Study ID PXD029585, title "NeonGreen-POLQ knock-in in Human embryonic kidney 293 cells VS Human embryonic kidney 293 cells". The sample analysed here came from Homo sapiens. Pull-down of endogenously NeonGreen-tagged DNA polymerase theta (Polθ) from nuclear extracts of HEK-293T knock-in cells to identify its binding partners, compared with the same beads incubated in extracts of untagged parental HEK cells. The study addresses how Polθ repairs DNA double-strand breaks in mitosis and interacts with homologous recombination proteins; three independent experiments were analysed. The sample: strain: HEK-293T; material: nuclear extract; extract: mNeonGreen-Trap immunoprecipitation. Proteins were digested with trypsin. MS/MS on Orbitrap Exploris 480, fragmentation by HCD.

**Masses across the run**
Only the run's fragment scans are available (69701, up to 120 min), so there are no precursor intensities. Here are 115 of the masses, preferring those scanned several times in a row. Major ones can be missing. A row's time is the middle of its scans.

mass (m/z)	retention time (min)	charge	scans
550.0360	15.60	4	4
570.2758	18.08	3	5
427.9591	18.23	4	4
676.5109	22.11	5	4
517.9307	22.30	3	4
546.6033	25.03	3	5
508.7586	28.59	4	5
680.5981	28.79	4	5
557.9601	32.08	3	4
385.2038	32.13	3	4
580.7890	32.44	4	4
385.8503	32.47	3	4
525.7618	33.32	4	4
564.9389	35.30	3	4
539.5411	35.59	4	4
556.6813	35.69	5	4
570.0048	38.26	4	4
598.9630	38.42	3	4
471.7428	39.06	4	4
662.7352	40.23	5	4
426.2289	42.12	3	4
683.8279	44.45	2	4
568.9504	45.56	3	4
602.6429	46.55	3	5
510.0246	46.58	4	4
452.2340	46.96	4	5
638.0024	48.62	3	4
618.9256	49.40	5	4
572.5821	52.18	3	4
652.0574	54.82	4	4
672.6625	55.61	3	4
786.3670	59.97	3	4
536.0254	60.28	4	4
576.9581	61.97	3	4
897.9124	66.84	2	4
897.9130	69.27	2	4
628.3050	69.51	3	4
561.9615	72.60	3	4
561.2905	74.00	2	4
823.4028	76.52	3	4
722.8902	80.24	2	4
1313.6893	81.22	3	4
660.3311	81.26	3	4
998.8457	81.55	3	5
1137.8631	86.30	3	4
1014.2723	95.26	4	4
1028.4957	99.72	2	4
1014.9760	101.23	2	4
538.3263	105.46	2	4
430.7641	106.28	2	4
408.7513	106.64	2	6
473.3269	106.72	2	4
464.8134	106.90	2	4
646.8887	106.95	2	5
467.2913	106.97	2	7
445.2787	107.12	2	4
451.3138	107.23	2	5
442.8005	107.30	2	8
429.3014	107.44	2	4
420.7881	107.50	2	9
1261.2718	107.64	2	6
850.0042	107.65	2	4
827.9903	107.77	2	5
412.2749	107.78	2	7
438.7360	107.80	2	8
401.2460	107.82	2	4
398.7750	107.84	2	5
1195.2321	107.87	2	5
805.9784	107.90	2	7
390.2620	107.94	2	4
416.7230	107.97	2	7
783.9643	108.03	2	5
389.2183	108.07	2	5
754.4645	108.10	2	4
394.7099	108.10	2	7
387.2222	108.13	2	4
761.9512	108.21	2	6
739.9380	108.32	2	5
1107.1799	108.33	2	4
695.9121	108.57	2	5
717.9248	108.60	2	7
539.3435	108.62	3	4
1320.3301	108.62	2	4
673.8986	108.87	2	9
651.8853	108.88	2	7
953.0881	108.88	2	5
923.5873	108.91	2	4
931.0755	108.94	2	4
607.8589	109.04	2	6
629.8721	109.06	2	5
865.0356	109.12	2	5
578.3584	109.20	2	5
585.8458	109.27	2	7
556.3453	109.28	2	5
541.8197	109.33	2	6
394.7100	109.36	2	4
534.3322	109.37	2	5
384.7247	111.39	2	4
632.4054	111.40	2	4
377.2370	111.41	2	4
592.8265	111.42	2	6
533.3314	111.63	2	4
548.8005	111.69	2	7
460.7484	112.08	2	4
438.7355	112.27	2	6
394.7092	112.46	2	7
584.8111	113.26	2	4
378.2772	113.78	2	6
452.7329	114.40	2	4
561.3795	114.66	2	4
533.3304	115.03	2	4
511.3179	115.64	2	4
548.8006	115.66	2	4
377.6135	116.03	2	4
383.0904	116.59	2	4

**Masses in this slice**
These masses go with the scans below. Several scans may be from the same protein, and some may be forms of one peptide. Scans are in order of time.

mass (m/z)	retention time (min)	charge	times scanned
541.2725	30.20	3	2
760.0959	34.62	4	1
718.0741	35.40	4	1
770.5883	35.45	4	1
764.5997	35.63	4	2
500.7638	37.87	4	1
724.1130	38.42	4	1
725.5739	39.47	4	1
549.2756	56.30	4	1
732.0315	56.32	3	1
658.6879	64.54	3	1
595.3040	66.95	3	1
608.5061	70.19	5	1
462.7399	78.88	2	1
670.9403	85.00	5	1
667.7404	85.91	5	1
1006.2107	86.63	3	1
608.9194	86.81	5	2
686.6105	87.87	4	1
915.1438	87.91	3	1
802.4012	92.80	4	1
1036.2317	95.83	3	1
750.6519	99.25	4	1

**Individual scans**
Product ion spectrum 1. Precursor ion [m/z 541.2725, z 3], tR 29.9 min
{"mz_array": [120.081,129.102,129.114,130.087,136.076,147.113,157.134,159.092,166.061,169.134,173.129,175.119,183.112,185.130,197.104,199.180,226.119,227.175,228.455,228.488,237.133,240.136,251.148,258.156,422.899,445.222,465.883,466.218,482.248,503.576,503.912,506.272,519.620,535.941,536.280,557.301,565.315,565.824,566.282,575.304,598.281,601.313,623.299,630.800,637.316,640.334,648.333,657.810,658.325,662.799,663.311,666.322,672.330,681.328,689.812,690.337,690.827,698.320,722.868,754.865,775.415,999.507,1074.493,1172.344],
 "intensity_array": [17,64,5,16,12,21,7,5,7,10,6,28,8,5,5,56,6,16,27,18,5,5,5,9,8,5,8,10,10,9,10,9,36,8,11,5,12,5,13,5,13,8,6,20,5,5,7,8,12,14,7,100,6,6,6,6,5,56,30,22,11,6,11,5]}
Matched peaks: y1 +R (175.119) | y9++ (598.281) | y10++ +E (662.799) | y11++ +A (698.320) | y11+++ (465.883) | y12++ +L (754.865) | y12+++ (503.576) | b2 +LL (227.175) | y9-CH4SO++ (566.282) | y10-CH4SO++ (630.800) | y11-CH4SO++ (666.322) | y11-NH3++ (689.812) | y12-CH4SO++ (722.868) | a2 (199.180) | imm(R) (129.114) | y11+++ iso1 (466.218) | y12+++ iso1 (503.912)
Candidates:
1. LLAEKEREM[Oxidation]AEMR | low
2. LLAEKEREMAEM[Oxidation]R | low
Localization is not certain.
Protein: Prelamin-A/C (LMNA, P02545)

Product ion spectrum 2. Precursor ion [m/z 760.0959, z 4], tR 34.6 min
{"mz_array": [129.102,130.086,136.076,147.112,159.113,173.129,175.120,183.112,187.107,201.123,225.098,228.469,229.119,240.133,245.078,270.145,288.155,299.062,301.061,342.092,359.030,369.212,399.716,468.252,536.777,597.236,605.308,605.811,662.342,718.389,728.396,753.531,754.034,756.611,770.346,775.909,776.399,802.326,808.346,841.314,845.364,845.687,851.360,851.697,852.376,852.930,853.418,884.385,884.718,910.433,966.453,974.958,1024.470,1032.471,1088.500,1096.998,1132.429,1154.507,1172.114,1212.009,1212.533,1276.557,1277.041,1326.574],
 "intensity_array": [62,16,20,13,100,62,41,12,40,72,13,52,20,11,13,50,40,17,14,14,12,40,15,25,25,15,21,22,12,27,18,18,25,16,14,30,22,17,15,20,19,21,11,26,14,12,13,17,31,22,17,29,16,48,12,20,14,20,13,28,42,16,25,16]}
Matched peaks: y1 +R (175.120) | y7++ (399.716) | y8++ +H (468.252) | y9++ +H (536.777) | y10++ +H (605.308) | y12++ +LL (718.389) | y13++ +D (775.909) | y15++ +GD[Dehydrated] (852.930) | y16++ +D (910.433) | y17++ +E (974.958) | y18++ +D (1032.471) | y19++ +E (1096.998) | y20++ +D (1154.507) | y21++ +D (1212.009) | y21+++ (808.346) | y22++ +E (1276.557) | y22+++ (851.360) | y23+++ +V (884.385) | b2 +SV (187.107) | b3 +T (288.155) | y17-NH3++ (966.453) | y19-NH3++ (1088.500) | b3-H2O (270.145) | b4-H2O (369.212) | a2 (159.113) | VT-CO internal (173.129) | VT-H2O internal (183.112) | VT internal (201.123) | VE internal (229.119) | ED internal (245.078) | y10++ iso1 (605.811) | y22+++ iso1 (851.697) | y23+++ iso1 (884.718)
Candidates:
1. SVTVVEDDEDEDGD[Dehydrated]DLLHHHHVSGSRR | moderate
2. SVTVVEDDEDED[Dehydrated]GDDLLHHHHVSGSRR | very low
3. SVTVVEDDEDEDGDD[Dehydrated]LLHHHHVSGSRR | very low
Localization is not certain.
Protein: a variant or close relative of Prelamin-A/C (LMNA, P02545)

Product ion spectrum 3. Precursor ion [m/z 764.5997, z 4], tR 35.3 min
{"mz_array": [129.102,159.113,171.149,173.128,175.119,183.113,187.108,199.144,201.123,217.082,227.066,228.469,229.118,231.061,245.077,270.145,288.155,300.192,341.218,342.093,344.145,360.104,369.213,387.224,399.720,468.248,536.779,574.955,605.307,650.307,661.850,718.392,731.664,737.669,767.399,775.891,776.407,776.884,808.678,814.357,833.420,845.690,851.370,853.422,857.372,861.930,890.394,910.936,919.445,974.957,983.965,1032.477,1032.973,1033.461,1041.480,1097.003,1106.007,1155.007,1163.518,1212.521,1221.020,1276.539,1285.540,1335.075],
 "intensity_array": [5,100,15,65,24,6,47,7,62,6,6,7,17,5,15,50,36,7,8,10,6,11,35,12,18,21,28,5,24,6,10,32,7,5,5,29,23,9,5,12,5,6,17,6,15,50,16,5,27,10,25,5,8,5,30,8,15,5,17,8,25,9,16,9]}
Matched peaks: y1 +R (175.119) | y7++ (399.720) | y8++ +H (468.248) | y9++ +H (536.779) | y10++ +H (605.307) | y11++ +L (661.850) | y12++ +L (718.392) | y14++ +DD (833.420) | y15++ +G (861.930) | y15+++ (574.955) | y16++ +D (919.445) | y17++ +E (983.965) | y18++ +D (1041.480) | y19++ +E (1106.007) | y19+++ (737.669) | y20++ +D (1163.518) | y21++ +D (1221.020) | y21+++ (814.357) | y22++ +E (1285.540) | y22+++ (857.372) | y23++ +V (1335.075) | y23+++ (890.394) | b2 +SV (187.108) | b3 +T (288.155) | b4 +V (387.224) | y13-NH3++ (767.399) | y15-NH3++ (853.422) | y16-NH3++ (910.936) | y17-H2O++ (974.957) | y18-H2O++ (1032.477) | y18-NH3++ (1032.973) | y19-H2O++ (1097.003) | y20-NH3++ (1155.007) | y21-NH3++ (1212.521) | y22-H2O++ (1276.539) | b3-H2O (270.145) | b4-H2O (369.213) | a2 (159.113) | VV-CO internal (171.149) | VT-CO internal (173.128) | VT-H2O internal (183.113) | VV internal (199.144) | VT internal (201.123) | ED-CO internal (217.082) | ED-H2O internal (227.066) | VE internal (229.118) | DD internal (231.061) | ED internal (245.077) | VTV internal (300.192) | EDD-H2O internal (342.093) | VED internal (344.145) | EDD internal (360.104)
Candidates:
1. SVTVVEDDEDEDGDDLLHHHHVSGSRR | very high
Protein: a variant or close relative of Prelamin-A/C (LMNA, P02545)

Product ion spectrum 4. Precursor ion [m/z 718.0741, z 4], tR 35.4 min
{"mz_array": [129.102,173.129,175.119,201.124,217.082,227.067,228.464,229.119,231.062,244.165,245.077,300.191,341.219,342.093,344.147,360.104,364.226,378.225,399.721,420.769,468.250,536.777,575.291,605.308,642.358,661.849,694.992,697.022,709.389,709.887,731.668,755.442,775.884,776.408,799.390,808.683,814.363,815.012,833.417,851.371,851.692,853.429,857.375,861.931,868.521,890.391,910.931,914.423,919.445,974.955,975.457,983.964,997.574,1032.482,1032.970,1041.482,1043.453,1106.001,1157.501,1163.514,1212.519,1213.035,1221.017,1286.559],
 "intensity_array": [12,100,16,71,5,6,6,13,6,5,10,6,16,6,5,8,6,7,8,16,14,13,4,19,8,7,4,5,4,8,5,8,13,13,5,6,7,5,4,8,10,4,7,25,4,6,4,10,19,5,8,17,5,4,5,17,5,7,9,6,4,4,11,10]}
Relative to scan 3, this peptide measures about 186.10 Da lighter. Shared peaks include scan 3's y17++, y18++, y19++, y20++, y21++, y21+++, y22+++ and y23+++. Moved by the same mass: scan 3's b4 to 201.124 (b2 here).
Matched peaks: y1 +R (175.119) | y7++ (399.721) | y8++ +H (468.250) | y9++ +H (536.777) | y10++ +H (605.308) | y11++ +L (661.849) | y14++ +DDL (833.417) | y15++ +G (861.931) | y16++ +D (919.445) | y17++ +E (983.964) | y18++ +D (1041.482) | y19++ +E (1106.001) | y20++ +D (1163.514) | y21++ +D (1221.017) | y21+++ (814.363) | y22+++ +E (857.375) | y23+++ +V (890.391) | b2 +TV (201.124) | b3 +V (300.191) | y12-H2O++ (709.389) | y12-NH3++ (709.887) | y16-NH3++ (910.931) | y17-H2O++ (974.955) | y17-NH3++ (975.457) | y18-H2O++ (1032.482) | y18-NH3++ (1032.970) | y21-NH3++ (1212.519) | a2 (173.129) | ED-CO internal (217.082) | ED-H2O internal (227.067) | VE internal (229.119) | DD internal (231.062) | ED internal (245.077) | EDD-H2O internal (342.093) | VED internal (344.147) | EDD internal (360.104)
Candidates:
1. TVVEDDEDEDGDDLLHHHHVSGSRR | very high
Protein: a variant or close relative of Prelamin-A/C (LMNA, P02545)

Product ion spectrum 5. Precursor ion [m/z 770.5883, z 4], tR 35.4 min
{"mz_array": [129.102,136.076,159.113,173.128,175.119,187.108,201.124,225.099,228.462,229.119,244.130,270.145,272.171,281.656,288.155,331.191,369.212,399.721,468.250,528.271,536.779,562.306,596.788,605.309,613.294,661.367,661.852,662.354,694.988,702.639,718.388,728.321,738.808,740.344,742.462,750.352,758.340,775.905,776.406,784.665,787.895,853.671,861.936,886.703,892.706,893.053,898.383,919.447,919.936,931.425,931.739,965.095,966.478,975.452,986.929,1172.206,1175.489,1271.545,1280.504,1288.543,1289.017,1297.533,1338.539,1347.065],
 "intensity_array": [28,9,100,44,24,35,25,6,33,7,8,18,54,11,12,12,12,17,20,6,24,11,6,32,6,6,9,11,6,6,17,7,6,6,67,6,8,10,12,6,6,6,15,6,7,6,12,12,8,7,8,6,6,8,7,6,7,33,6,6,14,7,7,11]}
Relative to scan 3, the neutral mass is about 23.95 Da heavier. Recurring here: scan 3's y7++, y8++, y9++, y10++, y11++, y12++, y15++ and y16++. Shifted by that mass, divided by the ion's charge: that scan's y20++ to 1175.489, y22++ to 1297.533, y23++ to 1347.065, y23+++ to 898.383.
Matched peaks: y1 +R (175.119) | y5 (562.306) | y5++ (281.656) | y6 +V (661.367) | y6++ (331.191) | y7++ +H (399.721) | y8++ +H (468.250) | y9++ +H (536.779) | y10++ +H (605.309) | y11++ +L (661.852) | y12++ +L (718.388) | y13++ +D (775.905) | y15++ +GD (861.936) | y16++ +D (919.447) | y16+++ (613.294) | y20++ (1175.489) | y22++ +ED (1297.533) | y23++ +V (1347.065) | y23+++ (898.383) | y25+++ +TV (965.095) | b2 +SV (187.108) | b3 +T (288.155) | y9-NH3++ (528.271) | y10-NH3++ (596.788) | y17-NH3++ (975.452) | y22-H2O++ (1288.543) | y22-NH3++ (1289.017) | y23-NH3++ (1338.539) | b3-H2O (270.145) | b4-H2O (369.212) | a2 (159.113) | VT-CO internal (173.128) | VT internal (201.124) | VE internal (229.119) | VSG internal (244.130) | y11++ iso1 (662.354) | y13++ iso1 (776.406)
Candidates:
1. SVTVVEDDEDEDGDDLLHHHHVSGSRR with an aluminium ion in place of three protons (+23.958 Da); the site is not settled | high
Protein: a variant or close relative of Prelamin-A/C (LMNA, P02545)

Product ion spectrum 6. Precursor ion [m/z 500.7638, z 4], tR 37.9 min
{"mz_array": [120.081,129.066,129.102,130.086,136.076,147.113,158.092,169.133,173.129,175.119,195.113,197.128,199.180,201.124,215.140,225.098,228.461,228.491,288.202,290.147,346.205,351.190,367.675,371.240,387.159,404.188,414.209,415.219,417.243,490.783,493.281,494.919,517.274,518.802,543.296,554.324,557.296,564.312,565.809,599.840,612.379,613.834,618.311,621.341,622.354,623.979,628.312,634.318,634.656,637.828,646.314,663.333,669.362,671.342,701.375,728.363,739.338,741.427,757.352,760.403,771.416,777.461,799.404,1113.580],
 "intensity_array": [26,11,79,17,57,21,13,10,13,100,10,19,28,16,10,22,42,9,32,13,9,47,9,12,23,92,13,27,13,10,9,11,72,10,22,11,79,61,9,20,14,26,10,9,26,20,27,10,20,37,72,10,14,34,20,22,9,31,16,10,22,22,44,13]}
Matched peaks: y1 +R (175.119) | y2 +D (290.147) | y3 +N (404.188) | y4 +L (517.274) | y5 +E (646.314) | b2 +IT (215.140) | b3 +R (371.240) | b5 +LQ (612.379) | b6 +E (741.427) | b9 +KED (1113.580) | b9++ (557.296) | b10++ +L (613.834) | y1-NH3 (158.092) | y3-NH3 (387.159) | y5-H2O (628.312) | y6-NH3 (757.352) | b2-H2O (197.128) | b8-H2O++ (490.783) | b11-NH3++ (669.362)
Candidates:
1. ITRLQEKEDLQELNDR | very high
Protein: Prelamin-A/C (LMNA, P02545)

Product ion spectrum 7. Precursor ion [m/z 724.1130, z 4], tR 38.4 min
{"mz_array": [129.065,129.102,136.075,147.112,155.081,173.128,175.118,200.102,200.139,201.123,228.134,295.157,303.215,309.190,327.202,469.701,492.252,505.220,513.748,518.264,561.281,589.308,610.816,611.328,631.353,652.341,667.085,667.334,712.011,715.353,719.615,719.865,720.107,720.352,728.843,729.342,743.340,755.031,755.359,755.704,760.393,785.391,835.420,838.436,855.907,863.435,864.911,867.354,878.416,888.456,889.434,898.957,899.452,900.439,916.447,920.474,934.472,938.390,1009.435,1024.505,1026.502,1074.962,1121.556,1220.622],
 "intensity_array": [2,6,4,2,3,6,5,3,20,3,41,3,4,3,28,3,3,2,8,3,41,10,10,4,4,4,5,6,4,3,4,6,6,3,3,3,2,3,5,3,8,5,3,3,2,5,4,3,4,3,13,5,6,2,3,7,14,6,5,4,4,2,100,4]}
Matched peaks: y1 +R (175.118) | y4 +QQS (518.264) | y5 +L (631.353) | y6 +E (760.393) | y7 +E (889.434) | y8 +H (1026.502) | y8++ (513.748) | y24++++ (667.085) | b7 (785.391) | b13++ (728.843) | b16++ +LVG (863.435) | b17++ +A (898.957) | b18++ +A (934.472) | b20+++ +HE (712.011) | b21+++ +E (755.031) | b23+++ +LQ (835.420) | a2 (201.123) | p-H2O++++ (719.615) | p-NH3++++ (719.865) | GAA internal (200.102) | y24++++ iso1 (667.334) | b13++ iso1 (729.342) | b21+++ iso1 (755.359) | b17++ iso1 (899.452)
Candidates:
1. LDNARQSAERNSNLVGAAHEELQQSR | high
Protein: Prelamin-A/C (LMNA, P02545)
Probable co-eluting peptide: NLVPGESVYGEKR (2+), giving b2 (228.134) | y2 (303.215) | b3 (327.202) | y5 (652.341) | y7 (838.436) | y9 (1024.505) | y10 (1121.556) | y11 (1220.622)

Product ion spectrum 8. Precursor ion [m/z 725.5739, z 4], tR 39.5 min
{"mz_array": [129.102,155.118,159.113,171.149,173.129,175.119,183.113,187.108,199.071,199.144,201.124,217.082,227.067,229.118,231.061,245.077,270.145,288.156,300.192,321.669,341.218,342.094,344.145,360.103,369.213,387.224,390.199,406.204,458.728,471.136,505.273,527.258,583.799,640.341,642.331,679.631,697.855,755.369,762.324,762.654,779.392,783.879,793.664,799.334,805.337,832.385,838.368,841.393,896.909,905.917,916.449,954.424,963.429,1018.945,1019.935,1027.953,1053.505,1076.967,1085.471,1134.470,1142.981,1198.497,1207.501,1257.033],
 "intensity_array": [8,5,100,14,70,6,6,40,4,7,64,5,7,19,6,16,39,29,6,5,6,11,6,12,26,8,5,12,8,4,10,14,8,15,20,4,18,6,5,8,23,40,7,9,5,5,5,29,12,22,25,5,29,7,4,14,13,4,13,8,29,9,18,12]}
Compared with scan 3, the neutral mass is about 156.10 Da lighter. Recurring here: scan 3's b2, b3, b4 and y1. Moved by the same mass, divided by the ion's charge: that scan's y7++ to 321.669 (y6++ here), y8++ to 390.199 (y7++ here), y9++ to 458.728 (y8++ here), y10++ to 527.258 (y9++ here), y11++ to 583.799 (y10++ here).
Matched peaks: y1 +R (175.119) | y4 +SGS (406.204) | y5 +V (505.273) | y6 +H (642.331) | y6++ (321.669) | y7 +H (779.392) | y7++ (390.199) | y8 +H (916.449) | y8++ (458.728) | y9 +H (1053.505) | y9++ (527.258) | y10++ +L (583.799) | y11++ +L (640.341) | y12++ +D (697.855) | y13++ +D (755.369) | y14++ +G (783.879) | y15++ +D (841.393) | y16++ +E (905.917) | y17++ +D (963.429) | y18++ +E (1027.953) | y19++ +D (1085.471) | y20++ +D (1142.981) | y20+++ (762.324) | y21++ +E (1207.501) | y21+++ (805.337) | y22++ +V (1257.033) | b2 +SV (187.108) | b3 +T (288.156) | b4 +V (387.224) | y15-H2O++ (832.385) | y16-H2O++ (896.909) | y17-H2O++ (954.424) | y18-H2O++ (1018.945) | y20-NH3++ (1134.470) | y21-H2O++ (1198.497) | b3-H2O (270.145) | b4-H2O (369.213) | a2 (159.113) | VV-CO internal (171.149) | VT-CO internal (173.129) | VT-H2O internal (183.113) | VV internal (199.144) | VT internal (201.124) | ED-CO internal (217.082) | ED-H2O internal (227.067) | VE internal (229.118) | DD internal (231.061) | ED internal (245.077) | VTV internal (300.192) | EDD-H2O internal (342.094) | VED internal (344.145) | EDD internal (360.103) | y20+++ iso1 (762.654)
Candidates:
1. SVTVVEDDEDEDGDDLLHHHHVSGSR | very high
Protein: a variant or close relative of Prelamin-A/C (LMNA, P02545)

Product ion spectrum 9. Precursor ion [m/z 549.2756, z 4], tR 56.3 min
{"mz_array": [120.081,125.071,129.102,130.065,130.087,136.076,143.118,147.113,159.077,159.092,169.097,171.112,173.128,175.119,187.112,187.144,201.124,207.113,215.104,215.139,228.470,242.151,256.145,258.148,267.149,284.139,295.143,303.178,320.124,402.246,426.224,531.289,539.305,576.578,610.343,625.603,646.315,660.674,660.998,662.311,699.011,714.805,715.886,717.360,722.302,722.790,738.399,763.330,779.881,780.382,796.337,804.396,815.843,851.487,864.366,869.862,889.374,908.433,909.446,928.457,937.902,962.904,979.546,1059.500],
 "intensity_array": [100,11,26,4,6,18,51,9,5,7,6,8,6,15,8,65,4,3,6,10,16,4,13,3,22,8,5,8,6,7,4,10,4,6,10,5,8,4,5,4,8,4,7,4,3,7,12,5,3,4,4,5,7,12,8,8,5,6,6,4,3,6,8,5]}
Matched peaks: y1 +K (147.113) | y7 (908.433) | y16+++ (660.674) | y17+++ +D (699.011) | b2 +VD (215.104) | y1-H2O (129.102) | y1-NH3 (130.087) | b8-NH3 (909.446) | a3 (258.148) | imm(F) (120.081)
Candidates:
1. VDAENRLQTMKEELDFQK | low
Protein: Prelamin-A/C (LMNA, P02545), if the peptide is right
Probable co-eluting peptide: TIYSSLQLQALNHR (3+), giving y1 (175.119) | b2 (215.139) | y3 (426.224) | y4 (539.305) | y5 (610.343) | y6 (738.399) | y7 (851.487) | y8 (979.546)

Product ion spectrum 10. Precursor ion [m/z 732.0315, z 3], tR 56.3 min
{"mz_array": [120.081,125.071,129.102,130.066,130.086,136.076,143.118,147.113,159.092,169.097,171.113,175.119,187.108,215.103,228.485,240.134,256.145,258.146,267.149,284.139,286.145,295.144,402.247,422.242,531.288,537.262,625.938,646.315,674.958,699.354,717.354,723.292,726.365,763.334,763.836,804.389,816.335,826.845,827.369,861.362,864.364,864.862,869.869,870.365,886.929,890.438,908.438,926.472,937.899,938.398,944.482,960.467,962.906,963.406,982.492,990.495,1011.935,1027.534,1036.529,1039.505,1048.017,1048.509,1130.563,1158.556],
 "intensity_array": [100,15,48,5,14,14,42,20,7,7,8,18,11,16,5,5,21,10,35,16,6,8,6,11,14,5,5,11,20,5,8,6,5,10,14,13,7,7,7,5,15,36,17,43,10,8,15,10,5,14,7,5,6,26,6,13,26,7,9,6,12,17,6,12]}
Matched peaks: y1 +K (147.113) | y3 +FQ (422.242) | y4 +D (537.262) | y7 +EEL (908.438) | y8 +K (1036.529) | y16++ (990.495) | y17++ +D (1048.017) | b2 +VD (215.103) | b3 +A (286.145) | b8 (926.472) | b9 +T (1027.534) | b10 +M (1158.556) | b15++ (886.929) | b16++ +F (960.467) | y1-H2O (129.102) | y1-NH3 (130.086) | y7-H2O (890.438) | y17-NH3++ (1039.505) | b12-H2O++ (699.354) | a2 (187.108) | a3 (258.146) | a10 (1130.563) | p-NH3+++ (726.365) | imm(F) (120.081)
Candidates:
1. VDAENRLQTMKEELDFQK | very high
Protein: Prelamin-A/C (LMNA, P02545)

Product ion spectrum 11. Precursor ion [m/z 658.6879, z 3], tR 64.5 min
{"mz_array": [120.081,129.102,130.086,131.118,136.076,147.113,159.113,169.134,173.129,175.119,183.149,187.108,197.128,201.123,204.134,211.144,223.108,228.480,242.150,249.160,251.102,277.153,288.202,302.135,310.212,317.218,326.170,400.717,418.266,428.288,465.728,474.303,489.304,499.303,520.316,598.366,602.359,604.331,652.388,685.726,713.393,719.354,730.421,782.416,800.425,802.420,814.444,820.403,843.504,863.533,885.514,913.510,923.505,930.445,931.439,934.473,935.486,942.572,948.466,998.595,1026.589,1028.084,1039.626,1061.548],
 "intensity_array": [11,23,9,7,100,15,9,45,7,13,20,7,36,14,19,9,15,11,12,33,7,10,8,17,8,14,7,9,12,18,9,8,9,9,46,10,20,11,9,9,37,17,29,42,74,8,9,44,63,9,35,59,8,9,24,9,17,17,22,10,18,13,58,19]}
Matched peaks: y1 +K (147.113) | y2 +G (204.134) | y3 +L (317.218) | y3++ (159.113) | y4 +T (418.266) | y5 +A (489.304) | y6 +D (604.331) | y7 +D (719.354) | y8 +T (820.403) | y9 +Q (948.466) | y10 +L (1061.548) | b5 (499.303) | b6 +V (598.366) | b7 +D (713.393) | b8 +S (800.425) | b8++ (400.717) | b9 +I (913.510) | b10 +L (1026.589) | y1-H2O (129.102) | y1-NH3 (130.086) | y2-NH3 (187.108) | y4-NH3++ (201.123) | y9-H2O (930.445) | y9-NH3 (931.439) | y9-H2O++ (465.728) | b8-H2O (782.416) | a9 (885.514) | a10 (998.595) | VDS internal (302.135)
Candidates:
1. ARGLTVDSILQTDDATLGK | very high
Protein: Endonuclease III-like protein 1 (NTHL1, P78549)
Probable co-eluting peptide: LYPVLQQSLVR (2+), giving y1 (175.119) | b2 (277.153) | y4 (474.303) | y5 (602.359) | y6 (730.421) | y7 (843.504) | y8 (942.572) | y9 (1039.626)

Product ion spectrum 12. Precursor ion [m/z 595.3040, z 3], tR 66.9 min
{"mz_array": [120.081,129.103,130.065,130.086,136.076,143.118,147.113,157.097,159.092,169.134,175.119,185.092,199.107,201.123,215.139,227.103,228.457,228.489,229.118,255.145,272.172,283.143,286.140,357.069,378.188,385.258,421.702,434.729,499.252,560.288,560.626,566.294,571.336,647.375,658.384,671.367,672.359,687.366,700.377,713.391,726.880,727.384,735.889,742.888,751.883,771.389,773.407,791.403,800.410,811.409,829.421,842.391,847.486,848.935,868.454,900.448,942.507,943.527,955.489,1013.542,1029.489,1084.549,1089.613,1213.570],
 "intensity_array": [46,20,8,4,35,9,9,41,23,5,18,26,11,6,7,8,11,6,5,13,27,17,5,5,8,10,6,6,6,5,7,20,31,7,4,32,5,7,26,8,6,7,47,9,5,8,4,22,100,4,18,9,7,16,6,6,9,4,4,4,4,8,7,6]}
Matched peaks: y1 +R (175.119) | y2 +P (272.172) | y3 +L (385.258) | y4 +W (571.336) | y5 +E (700.377) | y6 +E (829.421) | y7 +L (942.507) | y8 +A (1013.542) | y11++ +TRA (671.367) | y12++ +E (735.889) | y13++ +E (800.410) | y14++ +P (848.935) | y14+++ (566.294) | b2 +SP (185.092) | b8++ (421.702) | b9 +L (955.489) | b11 +EE (1213.570) | y2-NH3 (255.145) | y6-H2O (811.409) | y12-H2O++ (726.880) | y13-H2O++ (791.403) | a2 (157.097) | a3 (286.140) | PE-CO internal (199.107) | PE internal (227.103) | imm(W) (159.092) | y12-H2O++ iso1 (727.384)
Candidates:
1. SPEETRAALEEWLPR | very high
Protein: Endonuclease III-like protein 1 (NTHL1, P78549)

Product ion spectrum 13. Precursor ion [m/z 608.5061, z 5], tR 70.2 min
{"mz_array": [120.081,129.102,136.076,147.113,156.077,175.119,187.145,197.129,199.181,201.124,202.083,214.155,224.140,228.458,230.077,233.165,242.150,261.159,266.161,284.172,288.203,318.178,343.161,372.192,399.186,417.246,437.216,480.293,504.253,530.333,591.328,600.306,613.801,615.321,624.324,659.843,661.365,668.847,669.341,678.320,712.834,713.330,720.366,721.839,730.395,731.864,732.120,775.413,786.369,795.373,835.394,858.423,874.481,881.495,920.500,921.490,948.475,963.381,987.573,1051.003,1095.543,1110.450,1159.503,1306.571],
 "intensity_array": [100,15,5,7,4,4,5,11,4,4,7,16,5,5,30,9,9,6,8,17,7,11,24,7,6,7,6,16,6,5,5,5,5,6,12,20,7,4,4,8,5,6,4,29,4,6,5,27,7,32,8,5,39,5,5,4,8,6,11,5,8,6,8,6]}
Matched peaks: y1 +K (147.113) | y2 +H (284.172) | y4 +PV (480.293) | y10++ (613.801) | y11++ +E (678.320) | y12++ +S (721.839) | y13++ +F (795.373) | y18++ (1051.003) | b2 +QL (242.150) | b12++ (668.847) | y1-H2O (129.102) | y2-H2O (266.161) | y5-H2O (591.328) | y12-H2O++ (712.834) | y12-NH3++ (713.330) | y13-H2O++ (786.369) | b2-H2O (224.140) | b3-NH3 (372.192) | b5-NH3 (600.306) | b8-H2O (920.500) | b8-NH3 (921.490) | b11-H2O++ (624.324) | b12-H2O++ (659.843) | a2 (214.155) | PV internal (197.129) | LF-CO internal (233.165) | LF internal (261.159) | PTEA internal (399.186) | DAIH internal (437.216) | imm(F) (120.081)
Candidates:
1. QLFLDAIHPTEAIFSEDRNTMEPVHK | high
Protein: HMG box transcription factor BBX (BBX, Q8WY36)
Probable co-eluting peptide: NDIVNMLVGNK (2+), giving b2 (230.077) | y3 (318.178) | b3 (343.161) | y4 (417.246) | y5 (530.333) | y7 (775.413) | y8 (874.481)

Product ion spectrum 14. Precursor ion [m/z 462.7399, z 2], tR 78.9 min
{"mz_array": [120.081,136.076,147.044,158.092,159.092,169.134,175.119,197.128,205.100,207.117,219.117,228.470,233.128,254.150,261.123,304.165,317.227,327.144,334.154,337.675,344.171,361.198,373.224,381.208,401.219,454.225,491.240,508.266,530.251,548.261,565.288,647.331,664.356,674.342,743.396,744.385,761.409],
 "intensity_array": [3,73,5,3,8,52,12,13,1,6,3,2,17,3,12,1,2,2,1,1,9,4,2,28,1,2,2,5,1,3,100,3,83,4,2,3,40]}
Matched peaks: y1 +R (175.119) | y2 +W (361.198) | y3 +F (508.266) | y4 +G (565.288) | y5 +V (664.356) | y6 +P (761.409) | y6++ (381.208) | b2 +YP (261.123) | y1-NH3 (158.092) | y2-NH3 (344.171) | y3-NH3 (491.240) | y4-NH3 (548.261) | y5-NH3 (647.331) | y6-NH3 (744.385) | a2 (233.128) | p-NH3++ (454.225) | PV-CO internal (169.134) | PV internal (197.128) | PVG internal (254.150) | VGF internal (304.165) | FW internal (334.154) | PVGF internal (401.219) | imm(F) (120.081) | imm(Y) (136.076) | imm(W) (159.092)
Candidates:
1. YPVGFWR | very high
Protein: Endonuclease III-like protein 1 (NTHL1, P78549)

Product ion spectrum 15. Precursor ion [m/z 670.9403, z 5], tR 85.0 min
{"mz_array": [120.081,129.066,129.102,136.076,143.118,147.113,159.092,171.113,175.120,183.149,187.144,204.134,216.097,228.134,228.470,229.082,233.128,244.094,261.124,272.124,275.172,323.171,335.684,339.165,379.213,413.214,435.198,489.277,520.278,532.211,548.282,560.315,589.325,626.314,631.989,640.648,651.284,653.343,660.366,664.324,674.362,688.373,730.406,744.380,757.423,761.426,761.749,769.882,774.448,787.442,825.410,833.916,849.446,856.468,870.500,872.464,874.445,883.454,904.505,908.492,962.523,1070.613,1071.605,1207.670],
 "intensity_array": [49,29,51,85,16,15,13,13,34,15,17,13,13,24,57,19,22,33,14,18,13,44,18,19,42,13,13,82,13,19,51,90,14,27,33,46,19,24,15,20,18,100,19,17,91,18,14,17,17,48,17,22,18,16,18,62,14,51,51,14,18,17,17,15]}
Matched peaks: y1 +K (147.113) | y5 (674.362) | y6 +I (787.442) | y15++ (908.492) | b4 (532.211) | y4-NH3 (520.278) | imm(Y) (136.076)
Candidates:
1. M[Oxidation]QQQLDEYQELLDIKLALDMEIHAYRK | low
Protein: Prelamin-A/C (LMNA, P02545), if the peptide is right

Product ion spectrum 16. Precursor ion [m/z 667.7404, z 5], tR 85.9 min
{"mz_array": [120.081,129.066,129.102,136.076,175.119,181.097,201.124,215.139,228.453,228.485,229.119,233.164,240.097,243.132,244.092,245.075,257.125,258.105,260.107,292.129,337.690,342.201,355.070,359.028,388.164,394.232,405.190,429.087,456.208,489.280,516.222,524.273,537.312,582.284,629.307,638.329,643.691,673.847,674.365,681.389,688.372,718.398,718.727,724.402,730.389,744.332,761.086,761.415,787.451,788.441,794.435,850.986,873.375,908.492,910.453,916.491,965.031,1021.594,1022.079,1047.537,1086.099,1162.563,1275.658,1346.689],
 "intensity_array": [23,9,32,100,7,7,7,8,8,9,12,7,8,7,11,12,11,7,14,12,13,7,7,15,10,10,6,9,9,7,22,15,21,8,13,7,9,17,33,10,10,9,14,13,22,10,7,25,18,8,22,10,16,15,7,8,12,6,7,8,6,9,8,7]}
Matched peaks: y4 (537.312) | y5 +H (674.365) | y5++ (337.690) | y6 +I (787.451) | y6++ (394.232) | y7 +E (916.491) | y8 +M (1047.537) | y8++ (524.273) | y9 +D (1162.563) | y10 +L (1275.658) | y10++ (638.329) | y11 +A (1346.689) | y11++ (673.847) | y12++ +L (730.389) | y13++ +K (794.435) | y14++ +I (850.986) | y15++ +D (908.492) | y16++ +L (965.031) | y16+++ (643.691) | y17+++ +L (681.389) | y18++ +E (1086.099) | y18+++ (724.402) | b2 +MQ (260.107) | b3 +Q (388.164) | b4 +Q (516.222) | b5 +L (629.307) | b6 +D (744.332) | b7 +E (873.375) | y1-H2O (129.102) | LD-CO internal (201.124) | EL-CO internal (215.139) | LD internal (229.119) | EL internal (243.132) | DE internal (245.075) | QQ internal (257.125) | YQ internal (292.129) | LLD internal (342.201) | imm(Y) (136.076)
Candidates:
1. MQQQLDEYQELLDIKLALDMEIHAYRK | very high
Protein: Prelamin-A/C (LMNA, P02545)

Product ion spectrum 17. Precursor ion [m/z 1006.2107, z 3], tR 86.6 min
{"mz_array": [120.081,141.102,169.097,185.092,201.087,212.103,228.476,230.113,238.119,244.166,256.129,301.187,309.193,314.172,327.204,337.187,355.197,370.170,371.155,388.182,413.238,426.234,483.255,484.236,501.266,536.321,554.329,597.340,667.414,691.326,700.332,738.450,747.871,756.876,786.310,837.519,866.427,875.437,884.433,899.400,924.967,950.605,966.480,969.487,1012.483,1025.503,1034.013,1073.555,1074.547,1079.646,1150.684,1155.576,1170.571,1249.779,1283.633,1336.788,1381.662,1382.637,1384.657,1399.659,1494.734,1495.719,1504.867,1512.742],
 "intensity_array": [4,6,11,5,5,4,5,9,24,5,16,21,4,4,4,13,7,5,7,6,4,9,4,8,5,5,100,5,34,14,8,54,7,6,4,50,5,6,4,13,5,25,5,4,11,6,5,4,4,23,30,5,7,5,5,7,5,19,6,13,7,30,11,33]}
Matched peaks: y2 +PK (244.166) | y3 +G (301.187) | y6 +PGV (554.329) | y7 +L (667.414) | y8 +A (738.450) | y9 +V (837.519) | y10 +L (950.605) | y11 +E (1079.646) | y12 +A (1150.684) | y14 +SV (1336.788) | y16 +PA (1504.867) | b2 +QT (230.113) | b4 +SA (388.182) | b5 +I (501.266) | b13 (1399.659) | b13++ (700.332) | b14 +I (1512.742) | b14++ (756.876) | b17++ +PAS (884.433) | b19++ +VA (969.487) | b20++ +E (1034.013) | b2-H2O (212.103) | b4-H2O (370.170) | b4-NH3 (371.155) | b5-H2O (483.255) | b5-NH3 (484.236) | b13-NH3 (1382.637) | b13-H2O++ (691.326) | b14-H2O (1494.734) | b14-NH3 (1495.719) | b14-H2O++ (747.871) | b17-H2O++ (875.437) | b18-H2O++ (924.967) | b20-NH3++ (1025.503) | PA-CO internal (141.102) | PA internal (169.097) | AE internal (201.087) | PAS-H2O internal (238.119) | PAS internal (256.129) | AEL internal (314.172) | PASV internal (355.197) | VAEL internal (413.238) | PASVA internal (426.234)
Candidates:
1. QTSAILQQHYGGDIPASVAELVALPGVGPK | very high
Protein: Endonuclease III-like protein 1 (NTHL1, P78549)

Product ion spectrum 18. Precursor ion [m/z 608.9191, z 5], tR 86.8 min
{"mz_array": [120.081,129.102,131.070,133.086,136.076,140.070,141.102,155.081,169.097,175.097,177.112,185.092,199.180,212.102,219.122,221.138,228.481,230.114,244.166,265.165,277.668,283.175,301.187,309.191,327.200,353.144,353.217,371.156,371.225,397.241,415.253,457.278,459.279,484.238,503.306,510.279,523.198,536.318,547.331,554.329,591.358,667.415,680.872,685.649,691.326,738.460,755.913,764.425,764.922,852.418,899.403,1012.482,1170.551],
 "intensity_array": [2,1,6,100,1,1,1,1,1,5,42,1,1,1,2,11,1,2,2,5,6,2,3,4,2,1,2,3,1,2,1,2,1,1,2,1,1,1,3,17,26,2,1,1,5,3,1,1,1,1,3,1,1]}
Matched peaks: y2 +PK (244.166) | y3 +G (301.187) | y5 +GV (457.278) | y6 +P (554.329) | y6++ (277.668) | y7 +L (667.415) | y8 +A (738.460) | y14++ (680.872) | y16++ +PA (764.922) | b2 +QT (230.114) | y1-H2O (129.102) | y3-H2O (283.175) | y16-H2O++ (755.913) | b2-H2O (212.102) | b4-NH3 (371.156) | b5-NH3 (484.238) | b13-H2O++ (691.326) | imm(Y) (136.076)
Candidates:
1. QTSAILQQHYGGDIPASVAELVALPGVGPK with an aluminium ion in place of three protons (+23.958 Da) (unlocalised) | low
Protein: Endonuclease III-like protein 1 (NTHL1, P78549), if the peptide is right

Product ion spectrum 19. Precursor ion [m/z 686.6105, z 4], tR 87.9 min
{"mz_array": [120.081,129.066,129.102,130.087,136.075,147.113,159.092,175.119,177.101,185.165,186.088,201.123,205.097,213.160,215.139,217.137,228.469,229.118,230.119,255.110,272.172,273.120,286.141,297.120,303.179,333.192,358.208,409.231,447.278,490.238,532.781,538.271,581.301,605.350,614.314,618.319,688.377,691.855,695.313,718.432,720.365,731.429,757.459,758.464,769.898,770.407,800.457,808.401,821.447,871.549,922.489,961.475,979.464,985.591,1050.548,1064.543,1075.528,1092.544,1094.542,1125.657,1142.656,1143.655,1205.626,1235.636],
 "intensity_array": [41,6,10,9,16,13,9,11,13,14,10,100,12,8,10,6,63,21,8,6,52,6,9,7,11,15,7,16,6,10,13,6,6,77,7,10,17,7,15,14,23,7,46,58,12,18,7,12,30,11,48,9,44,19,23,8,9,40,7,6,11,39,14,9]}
Matched peaks: y1 +R (175.119) | y2 +P (272.172) | y3 +H (409.231) | y5 +PV (605.350) | y5++ (303.179) | y6 +L (718.432) | y7 +C (821.447) | y8 +T (922.489) | y9 +Q (1050.548) | y11 +GQ (1235.636) | y11++ (618.319) | y12++ +F (691.855) | y13++ +G (720.365) | y14++ +V (769.898) | b5 (695.313) | b6 +I (808.401) | b8 +NG (979.464) | b8++ (490.238) | b9 +L (1092.544) | b10 +L (1205.626) | y10-NH3++ (581.301) | b9-NH3 (1075.528) | b9-NH3++ (538.271) | a2 (215.139) | GF-CO internal (177.101) | LV-CO internal (185.165) | GQ internal (186.088) | GF internal (205.097) | LV internal (213.160) | imm(F) (120.081) | imm(W) (159.092)
Candidates:
1. ELWHEINGLLVGFGQQTCLPVHPR | very high
Protein: Endonuclease III-like protein 1 (NTHL1, P78549)
Probable co-eluting peptide: DIGTNLPTLLWK (2+), giving y1 (147.113) | b2 (229.118) | b3 (286.141) | y2 (333.192) | b6 (614.314) | y6 (757.459) | y10 (1142.656)

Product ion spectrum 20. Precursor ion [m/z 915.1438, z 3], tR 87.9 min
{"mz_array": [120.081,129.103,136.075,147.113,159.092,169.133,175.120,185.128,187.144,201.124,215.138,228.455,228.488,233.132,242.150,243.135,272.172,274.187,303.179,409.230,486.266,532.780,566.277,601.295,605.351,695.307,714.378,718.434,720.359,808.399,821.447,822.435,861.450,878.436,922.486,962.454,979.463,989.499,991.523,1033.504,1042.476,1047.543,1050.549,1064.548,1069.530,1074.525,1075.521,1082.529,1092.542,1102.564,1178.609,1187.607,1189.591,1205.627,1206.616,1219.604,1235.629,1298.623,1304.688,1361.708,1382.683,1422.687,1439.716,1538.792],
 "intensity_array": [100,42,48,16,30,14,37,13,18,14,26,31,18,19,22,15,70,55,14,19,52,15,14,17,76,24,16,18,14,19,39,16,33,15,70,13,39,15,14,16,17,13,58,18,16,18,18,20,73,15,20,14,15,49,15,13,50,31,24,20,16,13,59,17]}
Same neutral mass as scan 19, at another charge and at about the same time. Shared peaks include that scan's y5, y5++, y6, y7, y8, y9, y11 and y13++.
Matched peaks: y1 +R (175.120) | y2 +P (272.172) | y3 +H (409.230) | y5 +PV (605.351) | y5++ (303.179) | y6 +L (718.434) | y7 +C (821.447) | y8 +T (922.486) | y9 +Q (1050.549) | y10 +Q (1178.609) | y11 +G (1235.629) | y12 +F (1382.683) | y13 +G (1439.716) | y13++ (720.359) | y14 +V (1538.792) | b2 +EL (243.135) | b4 +WH (566.277) | b5 +E (695.307) | b6 +I (808.399) | b8 +NG (979.463) | b9 +L (1092.542) | b10 +L (1205.627) | b11 +V (1304.688) | b12 +G (1361.708) | y13-NH3 (1422.687) | b9-H2O (1074.525) | b9-NH3 (1075.521) | b10-H2O (1187.607) | a2 (215.138) | a9 (1064.548) | imm(F) (120.081) | imm(W) (159.092)
Candidates:
1. ELWHEINGLLVGFGQQTCLPVHPR | very high
Protein: Endonuclease III-like protein 1 (NTHL1, P78549)

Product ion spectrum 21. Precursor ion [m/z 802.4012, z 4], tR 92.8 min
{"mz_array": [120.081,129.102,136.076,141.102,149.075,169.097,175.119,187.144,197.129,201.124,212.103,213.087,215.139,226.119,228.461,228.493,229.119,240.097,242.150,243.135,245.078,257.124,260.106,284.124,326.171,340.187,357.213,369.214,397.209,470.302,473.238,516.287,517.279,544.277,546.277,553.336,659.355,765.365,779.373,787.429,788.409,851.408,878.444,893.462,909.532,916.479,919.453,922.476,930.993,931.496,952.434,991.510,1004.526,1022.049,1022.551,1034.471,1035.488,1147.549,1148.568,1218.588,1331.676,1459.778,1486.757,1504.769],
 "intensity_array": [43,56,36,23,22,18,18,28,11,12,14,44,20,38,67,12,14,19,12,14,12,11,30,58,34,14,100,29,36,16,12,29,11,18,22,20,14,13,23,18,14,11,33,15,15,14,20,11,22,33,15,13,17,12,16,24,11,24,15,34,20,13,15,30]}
Relative to scan 16, this peptide measures about 128.09 Da lighter. Shared peaks include scan 16's b2. Shifted by that mass: that scan's y5 to 546.277 (y4 here), y6 to 659.355 (y5 here), y7 to 788.409 (y6 here), y8 to 919.453 (y7 here), y9 to 1034.471 (y8 here).
Matched peaks: y1 +R (175.119) | y4 +HAY (546.277) | y5 +I (659.355) | y6 +E (788.409) | y7 +M (919.453) | y8 +D (1034.471) | y9 +L (1147.549) | y10 +A (1218.588) | y11 +L (1331.676) | y12 +K (1459.778) | y17++ (1022.049) | b2 +MQ (260.106) | imm(Y) (136.076) | y17++ iso1 (1022.551)
Candidates:
1. MQQQLDEYQELLDIKLALDMEIHAYR | high
Protein: Prelamin-A/C (LMNA, P02545)
Probable co-eluting peptide: APDLFPTDFKFDTPVDKLPQL (3+), giving b2 (169.097) | b3 (284.124) | y3 (357.213) | b4 (397.209) | b5 (544.277)

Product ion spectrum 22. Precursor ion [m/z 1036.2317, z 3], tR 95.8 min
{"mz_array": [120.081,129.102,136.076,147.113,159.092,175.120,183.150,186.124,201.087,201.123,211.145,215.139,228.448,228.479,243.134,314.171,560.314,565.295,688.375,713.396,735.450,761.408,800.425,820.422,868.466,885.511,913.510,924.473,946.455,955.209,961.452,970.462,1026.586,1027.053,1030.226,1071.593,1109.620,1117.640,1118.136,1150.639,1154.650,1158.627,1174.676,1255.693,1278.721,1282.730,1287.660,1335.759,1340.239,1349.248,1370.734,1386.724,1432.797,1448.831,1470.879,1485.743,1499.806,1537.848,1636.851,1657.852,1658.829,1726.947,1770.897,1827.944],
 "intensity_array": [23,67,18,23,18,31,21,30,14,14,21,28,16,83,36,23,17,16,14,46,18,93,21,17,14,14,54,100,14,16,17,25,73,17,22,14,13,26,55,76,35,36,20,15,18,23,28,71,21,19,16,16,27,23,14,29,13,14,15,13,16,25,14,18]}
Matched peaks: y1 +R (175.120) | y4 +GFW (565.295) | y6 +PV (761.408) | y7 +Y (924.473) | y9 +LI (1150.639) | y10 +K (1278.721) | y11 +G (1335.759) | y12 +L (1448.831) | y15++ +DAT (868.466) | b7 (713.396) | b8 +S (800.425) | b9 +I (913.510) | b10 +L (1026.586) | b11 +Q (1154.650) | b12 +T (1255.693) | b13 +D (1370.734) | b14 +D (1485.743) | b16 +AT (1657.852) | b17 +L (1770.897) | b18 +G (1827.944) | b16-H2O++ (820.422) | a9 (885.511) | p-NH3+++ (1030.226) | GK internal (186.124) | TV internal (201.123) | LT internal (215.139) | imm(F) (120.081) | imm(Y) (136.076) | imm(W) (159.092)
Candidates:
1. ARGLTVDSILQTDDATLGKLIYPVGFWR isolated at M+1 | very high
Protein: Endonuclease III-like protein 1 (NTHL1, P78549)

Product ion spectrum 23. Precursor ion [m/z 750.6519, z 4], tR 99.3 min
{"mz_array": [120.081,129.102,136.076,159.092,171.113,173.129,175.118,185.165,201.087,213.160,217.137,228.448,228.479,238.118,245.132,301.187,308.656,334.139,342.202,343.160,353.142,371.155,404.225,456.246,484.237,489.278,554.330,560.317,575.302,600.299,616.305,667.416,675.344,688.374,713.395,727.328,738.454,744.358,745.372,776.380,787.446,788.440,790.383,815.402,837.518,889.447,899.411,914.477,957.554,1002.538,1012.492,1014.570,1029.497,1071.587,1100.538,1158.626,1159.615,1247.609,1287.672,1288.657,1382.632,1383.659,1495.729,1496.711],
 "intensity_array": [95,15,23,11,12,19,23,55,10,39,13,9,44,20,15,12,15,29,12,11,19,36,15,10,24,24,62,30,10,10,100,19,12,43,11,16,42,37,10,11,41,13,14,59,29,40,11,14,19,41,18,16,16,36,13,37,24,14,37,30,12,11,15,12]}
Against scan 17, the neutral mass is about 17.03 Da lighter. The peaks in common include that scan's y3, y6, y7, y8 and y9. Shifted by that mass: scan 17's b4 to 371.155, b5 to 484.237, b13 to 1382.632, b14 to 1495.729.
Matched peaks: y3 +GPK (301.187) | y6 +PGV (554.330) | y7 +L (667.416) | y8 +A (738.454) | y9 +V (837.518) | b4 (371.155) | b5 +I (484.237) | b13 (1382.632) | b14 +I (1495.729) | y1-H2O (129.102) | b4-H2O (353.142) | a4 (343.160) | a5 (456.246) | imm(Y) (136.076)
Candidates:
1. [Gln->pyro-Glu]-QTSAILQQHYGGDIPASVAELVALPGVGPK | high
Protein: Endonuclease III-like protein 1 (NTHL1, P78549)
Probable co-eluting peptide: MLIAM[Oxidation]VDVIFADVAQPDQTR (3+), giving y1 (175.118) | b2 (245.132) | y3 (404.225) | y5 (616.305) | y6 (744.358) | b7 (790.383) | y7 (815.402) | b8 (889.447) | b9 (1002.538) | y9 (1029.497) | y10 (1100.538) | y11 (1247.609)

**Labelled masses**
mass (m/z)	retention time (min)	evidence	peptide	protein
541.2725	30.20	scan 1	LLAEKEREM[Oxidation]AEMR (site uncertain)	LMNA
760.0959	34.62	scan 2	SVTVVEDDEDEDGD[Dehydrated]DLLHHHHVSGSRR (site uncertain)	a variant or close relative of LMNA
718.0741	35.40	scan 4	TVVEDDEDEDGDDLLHHHHVSGSRR	a variant or close relative of LMNA
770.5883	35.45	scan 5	SVTVVEDDEDEDGDDLLHHHHVSGSRR plus an aluminium ion in place of three protons (+23.958 Da), site not determined	a variant or close relative of LMNA
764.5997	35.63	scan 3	SVTVVEDDEDEDGDDLLHHHHVSGSRR	a variant or close relative of LMNA
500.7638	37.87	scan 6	ITRLQEKEDLQELNDR	LMNA
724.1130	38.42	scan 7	LDNARQSAERNSNLVGAAHEELQQSR	LMNA
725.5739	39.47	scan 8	SVTVVEDDEDEDGDDLLHHHHVSGSR	a variant or close relative of LMNA
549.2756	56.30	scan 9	VDAENRLQTMKEELDFQK (uncertain)	LMNA, if the peptide is right
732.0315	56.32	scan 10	VDAENRLQTMKEELDFQK	LMNA
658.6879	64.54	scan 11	ARGLTVDSILQTDDATLGK	NTHL1
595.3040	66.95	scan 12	SPEETRAALEEWLPR	NTHL1
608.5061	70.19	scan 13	QLFLDAIHPTEAIFSEDRNTMEPVHK	BBX
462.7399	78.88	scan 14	YPVGFWR	NTHL1
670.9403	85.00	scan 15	M[Oxidation]QQQLDEYQELLDIKLALDMEIHAYRK (uncertain)	LMNA, if the peptide is right
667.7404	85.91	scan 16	MQQQLDEYQELLDIKLALDMEIHAYRK	LMNA
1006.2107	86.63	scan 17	QTSAILQQHYGGDIPASVAELVALPGVGPK	NTHL1
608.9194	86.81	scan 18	QTSAILQQHYGGDIPASVAELVALPGVGPK and an aluminium ion in place of three protons (+23.958 Da), position not fixed by the fragments (only a guess)	NTHL1, if the peptide is right
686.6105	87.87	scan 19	ELWHEINGLLVGFGQQTCLPVHPR	NTHL1
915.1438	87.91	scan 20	ELWHEINGLLVGFGQQTCLPVHPR	NTHL1
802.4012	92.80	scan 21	MQQQLDEYQELLDIKLALDMEIHAYR	LMNA
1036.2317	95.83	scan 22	ARGLTVDSILQTDDATLGKLIYPVGFWR isolated at M+1	NTHL1
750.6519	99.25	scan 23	[Gln->pyro-Glu]-QTSAILQQHYGGDIPASVAELVALPGVGPK	NTHL1

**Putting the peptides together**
- Scans 1, 2, 3, 4, 5, 6, 7, 8, 10, 16 and 21: 9 peptides of Prelamin-A/C (LMNA, P02545) or of its close relatives. Scans 9 and 15 may belong here too.
- Scans 11, 12, 14, 17, 19, 20, 22 and 23: 6 peptides of Endonuclease III-like protein 1 (NTHL1, P78549). These scans cover residues 148-175, 183-212 and 250-288 of its 304 residues. Scan 18 may belong here too.